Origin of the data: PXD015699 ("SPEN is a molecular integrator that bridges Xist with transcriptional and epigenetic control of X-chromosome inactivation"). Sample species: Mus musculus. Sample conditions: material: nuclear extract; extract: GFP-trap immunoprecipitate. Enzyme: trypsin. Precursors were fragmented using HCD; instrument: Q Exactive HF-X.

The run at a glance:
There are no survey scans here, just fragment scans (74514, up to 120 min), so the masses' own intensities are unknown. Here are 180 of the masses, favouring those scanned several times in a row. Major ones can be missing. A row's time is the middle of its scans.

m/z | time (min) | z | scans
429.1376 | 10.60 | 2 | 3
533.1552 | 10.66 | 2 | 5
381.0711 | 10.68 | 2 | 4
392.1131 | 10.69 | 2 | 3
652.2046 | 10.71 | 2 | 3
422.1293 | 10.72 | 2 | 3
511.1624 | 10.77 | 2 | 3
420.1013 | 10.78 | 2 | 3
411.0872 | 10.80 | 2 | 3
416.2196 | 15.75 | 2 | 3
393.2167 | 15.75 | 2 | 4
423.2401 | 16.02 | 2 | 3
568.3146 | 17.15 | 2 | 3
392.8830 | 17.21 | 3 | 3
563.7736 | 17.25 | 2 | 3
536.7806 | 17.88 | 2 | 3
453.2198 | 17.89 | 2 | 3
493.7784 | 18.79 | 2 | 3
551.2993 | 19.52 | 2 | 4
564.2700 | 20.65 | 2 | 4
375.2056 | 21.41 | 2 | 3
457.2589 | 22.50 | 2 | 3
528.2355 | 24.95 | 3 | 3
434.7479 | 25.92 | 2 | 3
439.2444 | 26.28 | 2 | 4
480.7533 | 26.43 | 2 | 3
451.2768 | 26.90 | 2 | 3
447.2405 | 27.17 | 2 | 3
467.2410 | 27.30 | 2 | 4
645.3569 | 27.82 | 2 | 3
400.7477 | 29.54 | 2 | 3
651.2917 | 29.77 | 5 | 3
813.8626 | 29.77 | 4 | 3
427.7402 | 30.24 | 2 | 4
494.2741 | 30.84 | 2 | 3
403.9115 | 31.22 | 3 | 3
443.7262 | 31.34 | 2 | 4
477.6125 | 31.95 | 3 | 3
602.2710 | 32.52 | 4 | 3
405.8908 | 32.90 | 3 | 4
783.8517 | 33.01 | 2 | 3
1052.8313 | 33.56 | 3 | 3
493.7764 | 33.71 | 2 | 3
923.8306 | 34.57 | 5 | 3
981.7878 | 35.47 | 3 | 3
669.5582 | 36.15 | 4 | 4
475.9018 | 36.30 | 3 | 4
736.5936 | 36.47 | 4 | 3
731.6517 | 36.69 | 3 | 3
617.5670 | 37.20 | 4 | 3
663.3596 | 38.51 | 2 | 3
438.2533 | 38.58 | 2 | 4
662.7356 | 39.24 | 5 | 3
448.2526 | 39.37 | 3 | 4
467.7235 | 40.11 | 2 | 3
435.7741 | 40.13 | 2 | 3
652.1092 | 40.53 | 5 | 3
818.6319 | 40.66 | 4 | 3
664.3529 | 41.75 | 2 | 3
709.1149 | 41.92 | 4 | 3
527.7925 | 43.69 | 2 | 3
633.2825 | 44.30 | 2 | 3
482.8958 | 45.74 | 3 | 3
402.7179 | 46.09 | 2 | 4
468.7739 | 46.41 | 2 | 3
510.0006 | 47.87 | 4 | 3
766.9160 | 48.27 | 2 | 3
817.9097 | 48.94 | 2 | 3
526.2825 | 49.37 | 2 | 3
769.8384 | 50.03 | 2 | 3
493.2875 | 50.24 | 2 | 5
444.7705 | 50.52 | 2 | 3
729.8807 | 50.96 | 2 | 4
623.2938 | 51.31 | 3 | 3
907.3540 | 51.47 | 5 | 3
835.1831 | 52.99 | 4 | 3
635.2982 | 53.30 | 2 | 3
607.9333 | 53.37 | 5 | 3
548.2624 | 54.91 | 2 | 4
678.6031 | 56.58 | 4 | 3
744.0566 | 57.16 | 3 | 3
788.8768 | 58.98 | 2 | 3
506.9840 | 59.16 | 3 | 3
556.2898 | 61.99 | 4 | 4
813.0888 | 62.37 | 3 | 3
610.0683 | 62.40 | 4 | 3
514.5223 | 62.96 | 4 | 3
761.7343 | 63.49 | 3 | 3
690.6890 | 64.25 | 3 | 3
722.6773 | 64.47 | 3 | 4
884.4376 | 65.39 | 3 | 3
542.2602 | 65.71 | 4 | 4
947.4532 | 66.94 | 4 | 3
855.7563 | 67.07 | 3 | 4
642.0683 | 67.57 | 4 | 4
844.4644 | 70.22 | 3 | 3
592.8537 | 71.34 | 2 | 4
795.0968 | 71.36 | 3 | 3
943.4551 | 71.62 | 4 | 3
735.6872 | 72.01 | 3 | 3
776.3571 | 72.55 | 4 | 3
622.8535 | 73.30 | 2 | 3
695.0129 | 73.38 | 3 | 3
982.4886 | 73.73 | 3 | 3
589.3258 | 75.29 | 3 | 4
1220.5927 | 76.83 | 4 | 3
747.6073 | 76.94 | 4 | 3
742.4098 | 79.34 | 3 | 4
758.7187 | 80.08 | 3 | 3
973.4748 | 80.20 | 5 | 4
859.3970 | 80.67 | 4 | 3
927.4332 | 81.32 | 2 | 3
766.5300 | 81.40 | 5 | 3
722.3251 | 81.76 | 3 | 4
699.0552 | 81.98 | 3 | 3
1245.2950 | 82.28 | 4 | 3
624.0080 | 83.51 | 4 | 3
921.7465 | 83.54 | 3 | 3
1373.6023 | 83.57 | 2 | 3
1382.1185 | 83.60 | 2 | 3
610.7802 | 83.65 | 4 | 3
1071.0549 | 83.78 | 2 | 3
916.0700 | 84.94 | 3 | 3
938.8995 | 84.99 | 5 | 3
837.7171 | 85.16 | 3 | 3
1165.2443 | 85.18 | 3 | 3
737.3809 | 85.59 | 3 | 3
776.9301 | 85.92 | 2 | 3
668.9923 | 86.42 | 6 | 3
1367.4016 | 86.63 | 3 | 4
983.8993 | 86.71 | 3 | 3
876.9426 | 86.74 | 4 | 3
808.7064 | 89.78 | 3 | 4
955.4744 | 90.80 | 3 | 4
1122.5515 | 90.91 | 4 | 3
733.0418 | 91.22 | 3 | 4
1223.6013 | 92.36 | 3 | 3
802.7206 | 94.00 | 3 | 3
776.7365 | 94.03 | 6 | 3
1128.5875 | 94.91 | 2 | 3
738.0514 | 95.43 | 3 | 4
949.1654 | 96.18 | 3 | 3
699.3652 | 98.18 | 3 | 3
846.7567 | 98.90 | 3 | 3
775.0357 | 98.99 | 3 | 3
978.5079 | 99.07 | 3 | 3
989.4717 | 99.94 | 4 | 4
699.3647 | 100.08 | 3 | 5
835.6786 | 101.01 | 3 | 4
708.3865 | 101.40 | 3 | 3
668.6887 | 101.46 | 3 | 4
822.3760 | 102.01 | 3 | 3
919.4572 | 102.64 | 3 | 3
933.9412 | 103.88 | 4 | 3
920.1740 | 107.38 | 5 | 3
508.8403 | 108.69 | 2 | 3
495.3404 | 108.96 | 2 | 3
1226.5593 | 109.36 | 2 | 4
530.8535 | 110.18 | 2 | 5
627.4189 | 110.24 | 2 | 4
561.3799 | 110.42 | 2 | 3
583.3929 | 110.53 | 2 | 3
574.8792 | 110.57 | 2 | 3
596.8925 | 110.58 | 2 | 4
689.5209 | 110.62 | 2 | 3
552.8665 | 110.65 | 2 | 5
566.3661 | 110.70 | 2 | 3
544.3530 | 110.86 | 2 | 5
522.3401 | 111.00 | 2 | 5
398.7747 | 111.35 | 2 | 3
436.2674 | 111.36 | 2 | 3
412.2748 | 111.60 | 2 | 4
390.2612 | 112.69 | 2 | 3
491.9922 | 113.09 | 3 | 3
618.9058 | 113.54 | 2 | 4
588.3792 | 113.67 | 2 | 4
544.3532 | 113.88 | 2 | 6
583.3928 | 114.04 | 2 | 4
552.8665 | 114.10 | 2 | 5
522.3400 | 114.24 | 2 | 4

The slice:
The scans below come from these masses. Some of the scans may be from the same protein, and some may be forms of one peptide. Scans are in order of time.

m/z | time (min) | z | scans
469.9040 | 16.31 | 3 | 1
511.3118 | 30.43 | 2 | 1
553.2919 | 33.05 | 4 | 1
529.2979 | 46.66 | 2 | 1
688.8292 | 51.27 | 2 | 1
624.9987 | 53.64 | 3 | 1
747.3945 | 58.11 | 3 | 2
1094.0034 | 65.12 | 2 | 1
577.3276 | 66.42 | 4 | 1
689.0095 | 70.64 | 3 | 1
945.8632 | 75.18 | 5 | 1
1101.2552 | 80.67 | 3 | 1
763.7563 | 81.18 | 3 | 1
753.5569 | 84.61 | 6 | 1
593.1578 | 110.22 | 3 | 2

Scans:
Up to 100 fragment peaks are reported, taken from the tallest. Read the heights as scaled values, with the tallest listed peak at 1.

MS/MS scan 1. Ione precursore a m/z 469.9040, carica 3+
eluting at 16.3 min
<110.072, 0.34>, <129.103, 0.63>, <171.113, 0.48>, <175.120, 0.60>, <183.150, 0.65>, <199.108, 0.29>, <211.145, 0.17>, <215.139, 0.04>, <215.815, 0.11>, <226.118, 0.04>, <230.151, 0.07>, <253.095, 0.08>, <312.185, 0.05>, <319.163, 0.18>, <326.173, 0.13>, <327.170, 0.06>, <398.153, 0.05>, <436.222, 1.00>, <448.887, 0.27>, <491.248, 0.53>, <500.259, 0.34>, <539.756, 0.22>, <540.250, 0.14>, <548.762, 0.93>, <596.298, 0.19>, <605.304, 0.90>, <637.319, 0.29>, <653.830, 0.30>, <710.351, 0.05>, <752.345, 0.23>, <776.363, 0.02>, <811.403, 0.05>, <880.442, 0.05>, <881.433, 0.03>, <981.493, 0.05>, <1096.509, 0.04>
Fragment ions: 110.072: Imm-H; 171.113: a2+; 175.120: y1+; 183.150: int(PI-CO); 199.108: b2+; 211.145: int(PI); 230.151: int(TK); 253.095: int(DH); 319.163: y5++; 326.173: int(PID); 436.222: y11+++; 491.248: y8++; 500.259: y4+; 540.250: b10-NH3++; 596.298: y10-H2O++; 605.304: y10++; 637.319: y5+; 653.830: y11++; 752.345: y6+; 880.442: y7+; 981.493: y8+
Best hit: TPIDTKDHSTHR
How sure: 99%
From: HAUS augmin-like complex subunit 3 (Haus3, Q8QZX2)

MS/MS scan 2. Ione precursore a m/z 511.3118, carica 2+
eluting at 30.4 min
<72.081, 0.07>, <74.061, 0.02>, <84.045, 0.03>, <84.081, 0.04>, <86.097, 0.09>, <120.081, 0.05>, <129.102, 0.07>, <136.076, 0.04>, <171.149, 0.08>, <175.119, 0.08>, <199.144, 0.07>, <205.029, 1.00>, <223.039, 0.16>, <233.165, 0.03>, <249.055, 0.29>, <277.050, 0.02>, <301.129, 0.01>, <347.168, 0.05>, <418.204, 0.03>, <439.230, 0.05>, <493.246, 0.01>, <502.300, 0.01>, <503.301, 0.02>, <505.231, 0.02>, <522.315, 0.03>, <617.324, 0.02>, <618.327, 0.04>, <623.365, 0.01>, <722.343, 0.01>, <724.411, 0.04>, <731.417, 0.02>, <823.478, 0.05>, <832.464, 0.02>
Fragment ions: 72.081: Imm-V; 74.061: Imm-T; 86.097: Imm-L/I; 171.149: a2+; 175.119: y1+; 199.144: b2+; 522.315: y4+; 623.365: y5+; 724.411: y6+; 823.478: y7+
Best hit: VVVTTPLHR
How sure: 99%
From: Myb-related protein B (Mybl2, P48972)

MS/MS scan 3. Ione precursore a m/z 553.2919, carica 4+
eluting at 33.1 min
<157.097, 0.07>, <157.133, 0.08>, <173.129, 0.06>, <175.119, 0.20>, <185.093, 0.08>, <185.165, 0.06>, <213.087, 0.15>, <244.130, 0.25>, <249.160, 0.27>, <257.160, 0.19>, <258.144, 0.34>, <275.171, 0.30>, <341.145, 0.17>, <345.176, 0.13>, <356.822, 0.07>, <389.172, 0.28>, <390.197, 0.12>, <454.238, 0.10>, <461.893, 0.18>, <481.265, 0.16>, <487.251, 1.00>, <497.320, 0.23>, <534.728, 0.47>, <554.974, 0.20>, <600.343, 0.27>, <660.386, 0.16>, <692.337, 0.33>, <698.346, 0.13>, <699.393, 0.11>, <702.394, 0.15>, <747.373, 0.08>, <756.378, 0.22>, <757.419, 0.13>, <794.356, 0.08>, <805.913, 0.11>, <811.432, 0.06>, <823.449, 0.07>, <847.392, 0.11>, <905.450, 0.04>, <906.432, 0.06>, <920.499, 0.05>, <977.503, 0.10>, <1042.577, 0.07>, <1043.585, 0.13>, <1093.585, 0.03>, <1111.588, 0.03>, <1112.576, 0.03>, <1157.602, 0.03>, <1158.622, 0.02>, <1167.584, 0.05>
Fragment ions: 244.130: b2+; 257.160: y2-H2O+; 258.144: y2-NH3+; 275.171: y2+; 341.145: int(PDQ); 345.176: b3+; 390.197: y3+; 487.251: y4+; 747.373: b13-H2O++; 756.378: b13++; 805.913: b14++; 1093.585: b9-H2O+; 1111.588: b9+
Best hit: DKTPLHQKYPSSEVLPDQK
How sure: 90%
From: Myb-related protein B (Mybl2, P48972)

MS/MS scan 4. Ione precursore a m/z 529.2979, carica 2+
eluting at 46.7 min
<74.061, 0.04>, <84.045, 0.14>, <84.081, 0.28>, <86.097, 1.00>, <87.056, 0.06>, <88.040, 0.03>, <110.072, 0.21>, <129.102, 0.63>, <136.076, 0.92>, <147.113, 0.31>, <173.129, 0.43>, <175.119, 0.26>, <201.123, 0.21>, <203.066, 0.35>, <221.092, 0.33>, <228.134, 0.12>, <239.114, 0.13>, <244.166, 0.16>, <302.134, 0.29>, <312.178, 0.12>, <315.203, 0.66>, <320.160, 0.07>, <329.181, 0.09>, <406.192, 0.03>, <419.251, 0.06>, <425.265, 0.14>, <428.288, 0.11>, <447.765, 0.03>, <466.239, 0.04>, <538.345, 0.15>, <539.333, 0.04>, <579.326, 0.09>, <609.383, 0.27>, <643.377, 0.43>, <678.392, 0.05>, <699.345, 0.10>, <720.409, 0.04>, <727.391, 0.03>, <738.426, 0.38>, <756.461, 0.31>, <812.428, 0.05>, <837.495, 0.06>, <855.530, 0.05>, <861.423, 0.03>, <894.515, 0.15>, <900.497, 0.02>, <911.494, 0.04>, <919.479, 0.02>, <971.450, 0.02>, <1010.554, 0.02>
Fragment ions: 84.045: Imm-Q-NH3; 84.081: Imm-K-NH3; 86.097: Imm-L/I; 88.040: Imm-D; 129.102: y1-H2O+; 147.113: y1+; 201.123: y2-NH3+; 203.066: b2+; 302.134: b3+; 315.203: y3+; 329.181: int(LSQ); 428.288: y4+; 643.377: y6+; 756.461: y7+; 855.530: y8+
Best hit: SDVLSQLPAK
How sure: 95%
From: SWI/SNF-related matrix-associated actin-dependent regulator of chromatin subfamily A-like protein 1 (Smarcal1, Q8BJL0)
Another precursor seems to contribute: YGVEALLHR (2+, m/z 529.29): 175.119: y1+; 221.092: b2+; 312.178: y2+; 320.160: b3+; 425.265: y3+; 538.345: y4+; 609.383: y5+; 738.426: y6+; 837.495: y7+; 894.515: y8+

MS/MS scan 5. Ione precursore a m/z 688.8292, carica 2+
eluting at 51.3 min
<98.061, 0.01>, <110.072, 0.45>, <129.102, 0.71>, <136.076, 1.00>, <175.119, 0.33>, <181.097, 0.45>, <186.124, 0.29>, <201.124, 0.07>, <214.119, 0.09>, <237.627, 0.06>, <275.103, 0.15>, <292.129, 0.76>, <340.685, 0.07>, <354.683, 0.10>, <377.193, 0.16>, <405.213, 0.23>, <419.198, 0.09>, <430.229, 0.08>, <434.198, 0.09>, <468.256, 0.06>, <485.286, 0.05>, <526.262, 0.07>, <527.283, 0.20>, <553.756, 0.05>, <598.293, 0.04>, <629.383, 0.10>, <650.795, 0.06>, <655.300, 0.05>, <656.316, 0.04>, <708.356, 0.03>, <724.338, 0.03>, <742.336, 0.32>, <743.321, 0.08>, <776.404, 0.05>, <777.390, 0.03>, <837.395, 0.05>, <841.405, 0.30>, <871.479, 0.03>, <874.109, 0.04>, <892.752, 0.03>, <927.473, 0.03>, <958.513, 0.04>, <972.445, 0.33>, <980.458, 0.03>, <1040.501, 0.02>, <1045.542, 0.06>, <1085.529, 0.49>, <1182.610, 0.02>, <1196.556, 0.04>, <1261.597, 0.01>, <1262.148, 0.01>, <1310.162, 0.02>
Fragment ions: 136.076: Imm-Y; 175.119: y1+; 275.103: b2-NH3+; 292.129: b2+; 405.213: b3+; 526.262: y4+; 598.293: y10-H2O++; 655.300: y5+; 742.336: y6+; 841.405: y7+; 972.445: y8+; 1085.529: y9+; 1196.556: y10-NH3+
Best hit: YQLMVSETSYR
How sure: 99%
From: HAUS augmin-like complex subunit 3 (Haus3, Q8QZX2)

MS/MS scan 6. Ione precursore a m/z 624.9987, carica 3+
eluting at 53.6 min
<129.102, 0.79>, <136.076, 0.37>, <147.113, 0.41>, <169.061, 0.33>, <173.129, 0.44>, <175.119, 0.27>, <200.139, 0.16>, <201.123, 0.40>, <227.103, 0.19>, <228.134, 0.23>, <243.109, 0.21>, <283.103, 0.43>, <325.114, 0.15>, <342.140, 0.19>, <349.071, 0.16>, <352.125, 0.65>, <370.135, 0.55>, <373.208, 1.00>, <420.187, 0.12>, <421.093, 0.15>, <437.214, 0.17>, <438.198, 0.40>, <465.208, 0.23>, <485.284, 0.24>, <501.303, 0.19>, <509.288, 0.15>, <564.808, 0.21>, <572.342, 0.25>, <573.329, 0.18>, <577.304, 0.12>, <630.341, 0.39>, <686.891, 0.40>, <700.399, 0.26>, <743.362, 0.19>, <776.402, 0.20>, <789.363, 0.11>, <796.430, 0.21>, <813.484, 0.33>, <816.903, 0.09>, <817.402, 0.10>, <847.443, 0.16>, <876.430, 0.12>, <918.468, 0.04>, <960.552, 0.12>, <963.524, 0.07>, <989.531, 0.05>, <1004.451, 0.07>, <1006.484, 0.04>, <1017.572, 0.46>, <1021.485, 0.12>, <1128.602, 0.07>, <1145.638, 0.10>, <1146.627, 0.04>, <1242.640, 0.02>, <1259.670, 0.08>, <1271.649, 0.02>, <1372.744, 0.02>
Fragment ions: 129.102: y1-H2O+; 147.113: y1+; 169.061: b2-H2O+; 173.129: int(SL-CO); 200.139: int(AK); 201.123: int(SL); 227.103: int(PE); 228.134: int(LN); 243.109: int(NQ); 283.103: b3-H2O+; 370.135: b4-H2O+; 373.208: y3+; 501.303: y4+; 509.288: y9++; 564.808: y10-NH3++; 572.342: y5+; 630.341: y11++; 700.399: y6+; 813.484: y7+; 960.552: y8+; 1017.572: y9+; 1128.602: y10-NH3+; 1145.638: y10+; 1242.640: y11-NH3+; 1259.670: y11+
Best hit: EGNSLLNQGFLQAKPEK
How sure: 99%
From: Myb-related protein B (Mybl2, P48972)

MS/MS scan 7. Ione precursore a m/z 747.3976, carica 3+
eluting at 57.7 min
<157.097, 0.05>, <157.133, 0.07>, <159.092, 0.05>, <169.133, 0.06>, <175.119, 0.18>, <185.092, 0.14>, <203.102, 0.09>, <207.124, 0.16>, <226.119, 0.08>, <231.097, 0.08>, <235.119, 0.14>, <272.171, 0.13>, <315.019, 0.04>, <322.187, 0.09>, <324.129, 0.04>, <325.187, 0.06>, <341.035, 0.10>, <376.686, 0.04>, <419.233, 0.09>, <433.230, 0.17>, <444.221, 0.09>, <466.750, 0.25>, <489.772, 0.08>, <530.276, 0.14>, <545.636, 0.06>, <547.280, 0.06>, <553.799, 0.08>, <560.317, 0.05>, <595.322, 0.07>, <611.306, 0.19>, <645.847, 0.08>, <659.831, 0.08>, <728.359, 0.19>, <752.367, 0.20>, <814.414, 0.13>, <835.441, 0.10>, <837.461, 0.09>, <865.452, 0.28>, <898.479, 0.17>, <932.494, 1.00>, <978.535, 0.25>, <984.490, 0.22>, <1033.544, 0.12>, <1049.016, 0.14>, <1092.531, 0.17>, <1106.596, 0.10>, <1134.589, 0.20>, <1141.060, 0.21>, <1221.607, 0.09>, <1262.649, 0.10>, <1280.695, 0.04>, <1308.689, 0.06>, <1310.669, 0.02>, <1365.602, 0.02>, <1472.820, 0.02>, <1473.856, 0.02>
Fragment ions: 175.119: y1+; 203.102: a2+; 226.119: int(PQ); 231.097: b2+; 325.187: int(PNI); 376.686: b7++; 433.230: b8++; 444.221: b4+; 466.750: y8++; 489.772: b9++; 553.799: b10++; 595.322: b11-H2O++; 645.847: b12-H2O++; 752.367: b7+; 835.441: y7+; 837.461: a8+; 865.452: b8+; 932.494: y8+; 978.535: b9+; 1033.544: y9+; 1106.596: b10+; 1134.589: y10+; 1262.649: y11+; 1280.695: a12+; 1308.689: b12+
Best hit: TEGRPPNILQTTPQNTGFLR
How sure: 99%
From: SWI/SNF-related matrix-associated actin-dependent regulator of chromatin subfamily A-like protein 1 (Smarcal1, Q8BJL0)
Another precursor seems to contribute: REMLPGTLHGEPHPSEGPWGTPREDMAPLNLSAR (5+, m/z 747.97): 530.276: b4+; 560.317: y5+; 898.479: b8+; 1221.607: b11+

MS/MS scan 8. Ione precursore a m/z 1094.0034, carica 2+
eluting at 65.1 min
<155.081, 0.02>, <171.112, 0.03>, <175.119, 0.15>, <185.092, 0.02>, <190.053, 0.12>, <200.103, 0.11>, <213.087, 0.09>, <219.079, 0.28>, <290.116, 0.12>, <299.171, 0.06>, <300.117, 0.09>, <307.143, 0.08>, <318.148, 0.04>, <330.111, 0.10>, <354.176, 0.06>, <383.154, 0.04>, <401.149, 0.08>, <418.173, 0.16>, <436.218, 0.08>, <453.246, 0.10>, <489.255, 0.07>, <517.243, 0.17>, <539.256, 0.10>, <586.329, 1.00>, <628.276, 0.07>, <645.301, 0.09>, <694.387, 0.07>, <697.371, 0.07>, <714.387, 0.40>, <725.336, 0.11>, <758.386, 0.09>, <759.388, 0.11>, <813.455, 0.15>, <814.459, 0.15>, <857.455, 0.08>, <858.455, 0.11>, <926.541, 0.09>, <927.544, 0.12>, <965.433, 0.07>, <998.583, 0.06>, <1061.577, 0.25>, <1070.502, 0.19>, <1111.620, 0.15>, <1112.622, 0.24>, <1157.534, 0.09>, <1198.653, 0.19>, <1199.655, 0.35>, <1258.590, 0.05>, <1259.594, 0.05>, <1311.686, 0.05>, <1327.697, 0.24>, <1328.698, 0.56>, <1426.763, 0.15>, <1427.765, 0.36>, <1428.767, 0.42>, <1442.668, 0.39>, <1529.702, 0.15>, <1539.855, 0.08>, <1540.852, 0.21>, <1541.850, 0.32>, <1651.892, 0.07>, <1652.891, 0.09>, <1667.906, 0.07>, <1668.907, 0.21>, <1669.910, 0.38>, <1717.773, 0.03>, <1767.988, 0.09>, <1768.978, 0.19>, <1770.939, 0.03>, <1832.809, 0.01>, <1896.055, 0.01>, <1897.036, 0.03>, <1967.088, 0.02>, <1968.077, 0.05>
Fragment ions: 171.112: b2+; 175.119: y1+; 539.256: y4+; 725.336: y5+; 965.433: y17++; 1070.502: y8+; 1157.534: y9+; 1258.590: y10+; 1259.594: y10+ 13C; 1442.668: y12+; 1529.702: y13+; 1717.773: y15+; 1832.809: y16+
Best hit: LGSPDSTSPSTSPTFWNYSR
How sure: 90%
From: Transmembrane protein 209 (Tmem209, Q8BRG8)

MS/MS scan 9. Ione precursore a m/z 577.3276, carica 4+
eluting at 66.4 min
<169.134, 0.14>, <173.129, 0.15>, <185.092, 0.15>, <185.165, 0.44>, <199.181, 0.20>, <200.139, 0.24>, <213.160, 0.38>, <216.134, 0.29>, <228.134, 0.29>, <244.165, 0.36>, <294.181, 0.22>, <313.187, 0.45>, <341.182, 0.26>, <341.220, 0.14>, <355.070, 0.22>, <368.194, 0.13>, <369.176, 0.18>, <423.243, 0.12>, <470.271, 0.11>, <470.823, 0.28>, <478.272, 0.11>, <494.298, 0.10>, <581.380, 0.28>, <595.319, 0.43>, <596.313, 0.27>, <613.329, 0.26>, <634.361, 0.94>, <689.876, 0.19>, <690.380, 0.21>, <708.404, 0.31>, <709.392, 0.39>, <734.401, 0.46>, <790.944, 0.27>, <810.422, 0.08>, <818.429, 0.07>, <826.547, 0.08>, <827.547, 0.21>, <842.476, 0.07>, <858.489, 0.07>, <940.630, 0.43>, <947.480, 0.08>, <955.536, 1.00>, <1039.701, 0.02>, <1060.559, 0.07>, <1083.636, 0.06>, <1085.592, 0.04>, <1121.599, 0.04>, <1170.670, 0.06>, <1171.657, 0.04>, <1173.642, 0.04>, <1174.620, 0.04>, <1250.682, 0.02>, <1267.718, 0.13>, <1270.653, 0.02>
Fragment ions: 185.092: int(PS); 200.139: int(LN-CO); 216.134: int(SK); 228.134: int(LN); 294.181: y2+; 313.187: int(PSK); 341.220: int(LLN); 368.194: b4-H2O+; 369.176: b4-NH3+; 423.243: y12+++; 478.272: y9++; 494.298: y4+; 595.319: b6-H2O+; 613.329: b6+; 634.361: y12++; 689.876: y13-H2O++; 690.380: y13-H2O++ 13C; 708.404: b7-H2O+; 709.392: b7-NH3+; 734.401: y14++; 790.944: y15++; 858.489: y8+; 955.536: y9+; 1083.636: y10+; 1170.670: y11+; 1250.682: y12-NH3+; 1267.718: y12+
Best hit: QGSLLNLLAEPSKPVGHASIFK
How sure: 90%
From: SWI/SNF-related matrix-associated actin-dependent regulator of chromatin subfamily A-like protein 1 (Smarcal1, Q8BJL0)

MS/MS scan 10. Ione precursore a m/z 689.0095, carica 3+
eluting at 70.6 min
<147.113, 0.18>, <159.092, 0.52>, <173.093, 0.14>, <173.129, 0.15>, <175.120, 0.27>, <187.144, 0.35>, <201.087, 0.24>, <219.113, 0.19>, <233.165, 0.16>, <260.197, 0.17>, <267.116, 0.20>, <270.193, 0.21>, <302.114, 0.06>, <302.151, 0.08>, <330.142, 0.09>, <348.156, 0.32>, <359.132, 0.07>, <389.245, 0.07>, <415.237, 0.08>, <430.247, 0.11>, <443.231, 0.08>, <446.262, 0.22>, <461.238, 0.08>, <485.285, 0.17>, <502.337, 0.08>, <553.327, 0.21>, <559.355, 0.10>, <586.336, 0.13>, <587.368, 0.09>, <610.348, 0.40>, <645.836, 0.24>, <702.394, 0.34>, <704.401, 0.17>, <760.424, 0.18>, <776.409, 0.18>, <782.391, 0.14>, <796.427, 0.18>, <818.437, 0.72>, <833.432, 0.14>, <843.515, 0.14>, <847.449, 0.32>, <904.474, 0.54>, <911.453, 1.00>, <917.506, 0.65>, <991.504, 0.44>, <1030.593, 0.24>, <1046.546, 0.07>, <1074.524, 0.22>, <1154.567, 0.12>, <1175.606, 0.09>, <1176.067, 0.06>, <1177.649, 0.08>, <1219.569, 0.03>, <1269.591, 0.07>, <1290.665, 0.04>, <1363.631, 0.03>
Fragment ions: 147.113: y1+; 159.092: Imm-W; 175.120: b3-H2O++; 260.197: y2+; 270.193: b2+; 302.114: int(WD); 359.132: int(GWD); 389.245: y3+; 446.262: y4+; 553.327: b4+; 559.355: y5+; 610.348: b5+; 760.424: y7+; 796.427: b6+; 847.449: y8+; 904.474: y9+; 911.453: b7+; 991.504: y10+; 1074.524: b8+; 1154.567: y11+; 1269.591: y12+
Best hit: RLPWGWDYSGSSNLGELK
How sure: 99%
From: SWI/SNF-related matrix-associated actin-dependent regulator of chromatin subfamily A-like protein 1 (Smarcal1, Q8BJL0)

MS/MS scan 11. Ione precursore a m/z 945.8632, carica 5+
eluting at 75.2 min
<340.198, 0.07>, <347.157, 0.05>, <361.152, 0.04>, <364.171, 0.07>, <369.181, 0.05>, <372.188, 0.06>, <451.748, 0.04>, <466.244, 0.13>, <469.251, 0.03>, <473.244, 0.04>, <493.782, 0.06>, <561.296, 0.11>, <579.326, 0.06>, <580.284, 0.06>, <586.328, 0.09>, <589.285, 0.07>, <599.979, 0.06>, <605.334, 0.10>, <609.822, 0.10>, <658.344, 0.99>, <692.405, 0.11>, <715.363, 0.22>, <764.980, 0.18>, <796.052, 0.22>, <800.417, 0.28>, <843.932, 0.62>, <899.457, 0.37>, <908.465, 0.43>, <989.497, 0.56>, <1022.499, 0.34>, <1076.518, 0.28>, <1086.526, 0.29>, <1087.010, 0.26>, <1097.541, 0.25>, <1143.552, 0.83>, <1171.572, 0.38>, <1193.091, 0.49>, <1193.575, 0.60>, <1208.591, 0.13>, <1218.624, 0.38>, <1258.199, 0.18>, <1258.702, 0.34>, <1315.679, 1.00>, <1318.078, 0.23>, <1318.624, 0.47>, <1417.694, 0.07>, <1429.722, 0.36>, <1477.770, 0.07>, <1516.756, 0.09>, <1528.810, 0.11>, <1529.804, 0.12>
Fragment ions: 340.198: int(PNK); 364.171: int(FCI); 372.188: int(SAVN); 466.244: y3+; 561.296: y8++; 579.326: y4+; 580.284: b10-H2O++; 589.285: b10++; 609.822: y9++; 658.344: y10++; 692.405: y5+; 715.363: y11++; 800.417: y13++; 843.932: y14++; 899.457: y15-NH3++; 989.497: y16++; 1076.518: b9+; 1086.526: b19++; 1097.541: y18++; 1143.552: b20++; 1193.091: b21++; 1218.624: y9+; 1315.679: y10+; 1429.722: y11+; 1516.756: b13+; 1528.810: y12+; 1529.804: y12+ 13C
Best hit: TFTSQHFVQTPNKPDVTNENVFCIYQSAVNPPHYELIYQR
How sure: 90%
From: Transmembrane protein 209 (Tmem209, Q8BRG8)

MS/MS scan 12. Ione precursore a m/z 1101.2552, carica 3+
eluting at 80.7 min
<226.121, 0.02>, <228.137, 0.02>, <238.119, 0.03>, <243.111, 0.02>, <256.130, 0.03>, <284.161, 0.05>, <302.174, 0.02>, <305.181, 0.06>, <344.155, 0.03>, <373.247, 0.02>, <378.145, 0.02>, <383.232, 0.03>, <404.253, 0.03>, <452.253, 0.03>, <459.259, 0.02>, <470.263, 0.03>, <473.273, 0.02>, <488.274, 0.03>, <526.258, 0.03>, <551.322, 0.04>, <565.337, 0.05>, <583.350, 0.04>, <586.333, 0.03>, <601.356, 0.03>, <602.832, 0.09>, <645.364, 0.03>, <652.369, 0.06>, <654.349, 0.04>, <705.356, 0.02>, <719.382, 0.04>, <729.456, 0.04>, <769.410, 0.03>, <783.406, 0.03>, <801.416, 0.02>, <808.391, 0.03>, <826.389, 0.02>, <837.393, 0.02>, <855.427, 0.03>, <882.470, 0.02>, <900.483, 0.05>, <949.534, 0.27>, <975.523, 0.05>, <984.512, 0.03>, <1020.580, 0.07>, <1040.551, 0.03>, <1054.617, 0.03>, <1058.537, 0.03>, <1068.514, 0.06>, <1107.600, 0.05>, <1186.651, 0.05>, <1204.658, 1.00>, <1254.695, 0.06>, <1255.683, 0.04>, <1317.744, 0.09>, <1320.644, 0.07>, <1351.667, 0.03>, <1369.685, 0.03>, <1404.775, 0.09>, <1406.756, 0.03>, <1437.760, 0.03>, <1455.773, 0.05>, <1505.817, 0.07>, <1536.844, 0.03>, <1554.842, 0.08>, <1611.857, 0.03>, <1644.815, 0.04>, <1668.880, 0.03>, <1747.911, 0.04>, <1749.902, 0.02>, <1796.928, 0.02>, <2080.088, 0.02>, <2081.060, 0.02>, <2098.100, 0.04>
Fragment ions: 238.119: int(PSA-H2O); 243.111: int(GGQ); 256.130: int(PSA); 284.161: b3-H2O+; 302.174: b3+; 305.181: y3+; 344.155: int(GGQT); 383.232: y7++; 404.253: y4+; 470.263: b5-H2O+; 488.274: b5+; 551.322: y5+; 583.350: b6-H2O+; 601.356: b6+; 602.832: y12++; 645.364: int(PSLTFV); 652.369: y6+; 719.382: b15-H2O++; 729.456: b7+; 769.410: b16-NH3++; 949.534: y9+; 984.512: b21-NH3++; 1020.580: y10+; 1040.551: b22-H2O++; 1054.617: b10+; 1107.600: y11+; 1186.651: y12-H2O+; 1204.658: y12+; 1254.695: b12+; 1317.744: y13+; 1404.775: y14+; 1437.760: b15-H2O+; 1455.773: b15+; 1505.817: y15+; 1536.844: b16-H2O+; 1554.842: b16+; 1611.857: b17+; 1668.880: b18+; 1747.911: y18+; 1796.928: b19+; 2080.088: b22-H2O+; 2081.060: b22-NH3+; 2098.100: b22+
Best hit: LSTVSLKPLDEAGGSVGGQTSLPSAPSLTFVTGK
How sure: 99%
From: SWI/SNF-related matrix-associated actin-dependent regulator of chromatin subfamily A-like protein 1 (Smarcal1, Q8BJL0)

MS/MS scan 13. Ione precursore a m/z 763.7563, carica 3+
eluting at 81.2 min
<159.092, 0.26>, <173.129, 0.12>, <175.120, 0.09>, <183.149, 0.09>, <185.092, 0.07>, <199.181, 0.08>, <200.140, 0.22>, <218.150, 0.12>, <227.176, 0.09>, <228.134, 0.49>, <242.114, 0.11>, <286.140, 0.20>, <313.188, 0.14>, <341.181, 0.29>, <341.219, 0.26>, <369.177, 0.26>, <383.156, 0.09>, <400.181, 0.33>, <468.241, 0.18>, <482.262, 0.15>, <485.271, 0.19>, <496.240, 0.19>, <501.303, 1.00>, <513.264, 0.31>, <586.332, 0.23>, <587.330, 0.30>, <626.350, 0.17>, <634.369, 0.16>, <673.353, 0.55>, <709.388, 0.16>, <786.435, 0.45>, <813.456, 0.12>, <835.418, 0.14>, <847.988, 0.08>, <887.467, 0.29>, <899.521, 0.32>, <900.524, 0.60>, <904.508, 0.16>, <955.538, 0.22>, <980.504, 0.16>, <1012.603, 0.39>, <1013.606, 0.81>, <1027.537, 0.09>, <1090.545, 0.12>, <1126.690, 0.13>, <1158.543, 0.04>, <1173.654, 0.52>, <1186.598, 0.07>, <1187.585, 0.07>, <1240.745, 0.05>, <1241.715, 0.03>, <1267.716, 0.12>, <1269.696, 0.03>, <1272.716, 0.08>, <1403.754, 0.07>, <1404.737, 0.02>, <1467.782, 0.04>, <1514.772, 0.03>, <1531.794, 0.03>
Fragment ions: 341.181: a4+; 369.177: b4+; 482.262: b5+; 709.388: b7+; 904.508: y17++; 955.538: y9+; 1267.716: y12+
Best hit: [-17.0265]-QGSLLNLLAEPSKPVGHASIFK
How sure: 90%
From: SWI/SNF-related matrix-associated actin-dependent regulator of chromatin subfamily A-like protein 1 (Smarcal1, Q8BJL0)

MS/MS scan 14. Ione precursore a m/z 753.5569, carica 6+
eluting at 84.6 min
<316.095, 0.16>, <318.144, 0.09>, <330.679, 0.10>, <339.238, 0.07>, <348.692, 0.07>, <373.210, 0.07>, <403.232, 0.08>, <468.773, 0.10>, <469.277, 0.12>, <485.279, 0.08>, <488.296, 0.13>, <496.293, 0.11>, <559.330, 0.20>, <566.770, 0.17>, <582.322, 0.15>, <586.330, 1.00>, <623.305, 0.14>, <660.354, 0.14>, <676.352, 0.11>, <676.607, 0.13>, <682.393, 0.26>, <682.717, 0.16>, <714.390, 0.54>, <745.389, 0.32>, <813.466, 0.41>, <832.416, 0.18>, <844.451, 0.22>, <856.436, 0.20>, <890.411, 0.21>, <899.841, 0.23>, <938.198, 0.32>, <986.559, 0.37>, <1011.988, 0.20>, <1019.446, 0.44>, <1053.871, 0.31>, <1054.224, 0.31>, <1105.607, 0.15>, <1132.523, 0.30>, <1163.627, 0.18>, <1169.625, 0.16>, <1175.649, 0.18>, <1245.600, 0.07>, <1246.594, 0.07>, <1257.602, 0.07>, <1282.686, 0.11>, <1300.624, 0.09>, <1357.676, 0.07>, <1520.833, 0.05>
Fragment ions: 318.144: b3+; 330.679: y5++; 339.238: int(PLK); 373.210: y3+; 559.330: b5+; 566.770: y9++; 623.305: y10++; 660.354: y5+; 890.411: y7+; 1019.446: y8+; 1132.523: y9+; 1175.649: b11-NH3+; 1245.600: y10+; 1246.594: y10+ 13C
Best hit: YGPLKPLPQTPHLEEDLKEVLRSEAGMELIIEDDMRPEK
How sure: 60%
From: Myb-related protein B (Mybl2, P48972), if the peptide is right

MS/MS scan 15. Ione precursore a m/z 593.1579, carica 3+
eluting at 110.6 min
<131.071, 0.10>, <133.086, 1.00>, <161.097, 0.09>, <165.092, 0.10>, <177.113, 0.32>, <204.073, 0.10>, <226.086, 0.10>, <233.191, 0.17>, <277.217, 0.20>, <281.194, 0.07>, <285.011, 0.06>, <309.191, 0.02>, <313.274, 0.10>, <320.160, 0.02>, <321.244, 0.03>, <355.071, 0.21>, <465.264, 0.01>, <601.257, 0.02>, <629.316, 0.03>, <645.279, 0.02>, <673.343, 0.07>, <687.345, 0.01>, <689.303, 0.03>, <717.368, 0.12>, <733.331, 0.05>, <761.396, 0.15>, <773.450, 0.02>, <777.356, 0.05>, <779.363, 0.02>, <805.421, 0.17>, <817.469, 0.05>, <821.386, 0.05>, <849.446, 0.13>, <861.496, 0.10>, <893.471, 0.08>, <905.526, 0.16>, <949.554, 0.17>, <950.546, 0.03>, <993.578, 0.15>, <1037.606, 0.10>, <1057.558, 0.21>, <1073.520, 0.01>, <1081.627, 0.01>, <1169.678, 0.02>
Fragment ions: no ion series assigned
Best hit: no confident match

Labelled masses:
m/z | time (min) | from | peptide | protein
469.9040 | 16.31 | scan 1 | TPIDTKDHSTHR | Haus3
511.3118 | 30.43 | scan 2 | VVVTTPLHR | Mybl2
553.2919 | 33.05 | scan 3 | DKTPLHQKYPSSEVLPDQK | Mybl2
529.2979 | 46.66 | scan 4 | SDVLSQLPAK | Smarcal1
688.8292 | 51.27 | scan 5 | YQLMVSETSYR | Haus3
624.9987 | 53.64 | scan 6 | EGNSLLNQGFLQAKPEK | Mybl2
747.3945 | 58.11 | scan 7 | TEGRPPNILQTTPQNTGFLR | Smarcal1
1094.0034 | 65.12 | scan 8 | LGSPDSTSPSTSPTFWNYSR | Tmem209
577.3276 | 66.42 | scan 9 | QGSLLNLLAEPSKPVGHASIFK | Smarcal1
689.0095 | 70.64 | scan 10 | RLPWGWDYSGSSNLGELK | Smarcal1
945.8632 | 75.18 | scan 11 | TFTSQHFVQTPNKPDVTNENVFCIYQSAVNPPHYELIYQR | Tmem209
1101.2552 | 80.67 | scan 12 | LSTVSLKPLDEAGGSVGGQTSLPSAPSLTFVTGK | Smarcal1
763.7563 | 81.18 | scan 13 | [-17.0265]-QGSLLNLLAEPSKPVGHASIFK | Smarcal1
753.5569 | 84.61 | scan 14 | YGPLKPLPQTPHLEEDLKEVLRSEAGMELIIEDDMRPEK (uncertain) | Mybl2, if the peptide is right
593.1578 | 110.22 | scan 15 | unknown | -

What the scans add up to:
- Scans 1 and 5: 2 peptides of HAUS augmin-like complex subunit 3 (Haus3, Q8QZX2). These scans cover residues 123-133 and 439-450 of its 570 residues.
- Scans 2, 3 and 6: 3 peptides of Myb-related protein B (Mybl2, P48972). These scans cover residues 486-513 and 630-646 of its 704 residues. Scan 14 may belong here too.
- Scans 4, 7, 9, 10, 12 and 13: 5 peptides of SWI/SNF-related matrix-associated actin-dependent regulator of chromatin subfamily A-like protein 1 (Smarcal1, Q8BJL0). These scans cover residues 49-70, 185-204, 260-293, 576-593 and 607-616 of its 910 residues.
- Scans 8 and 11: 2 peptides of Transmembrane protein 209 (Tmem209, Q8BRG8). These scans cover residues 258-277 and 473-512 of its 561 residues.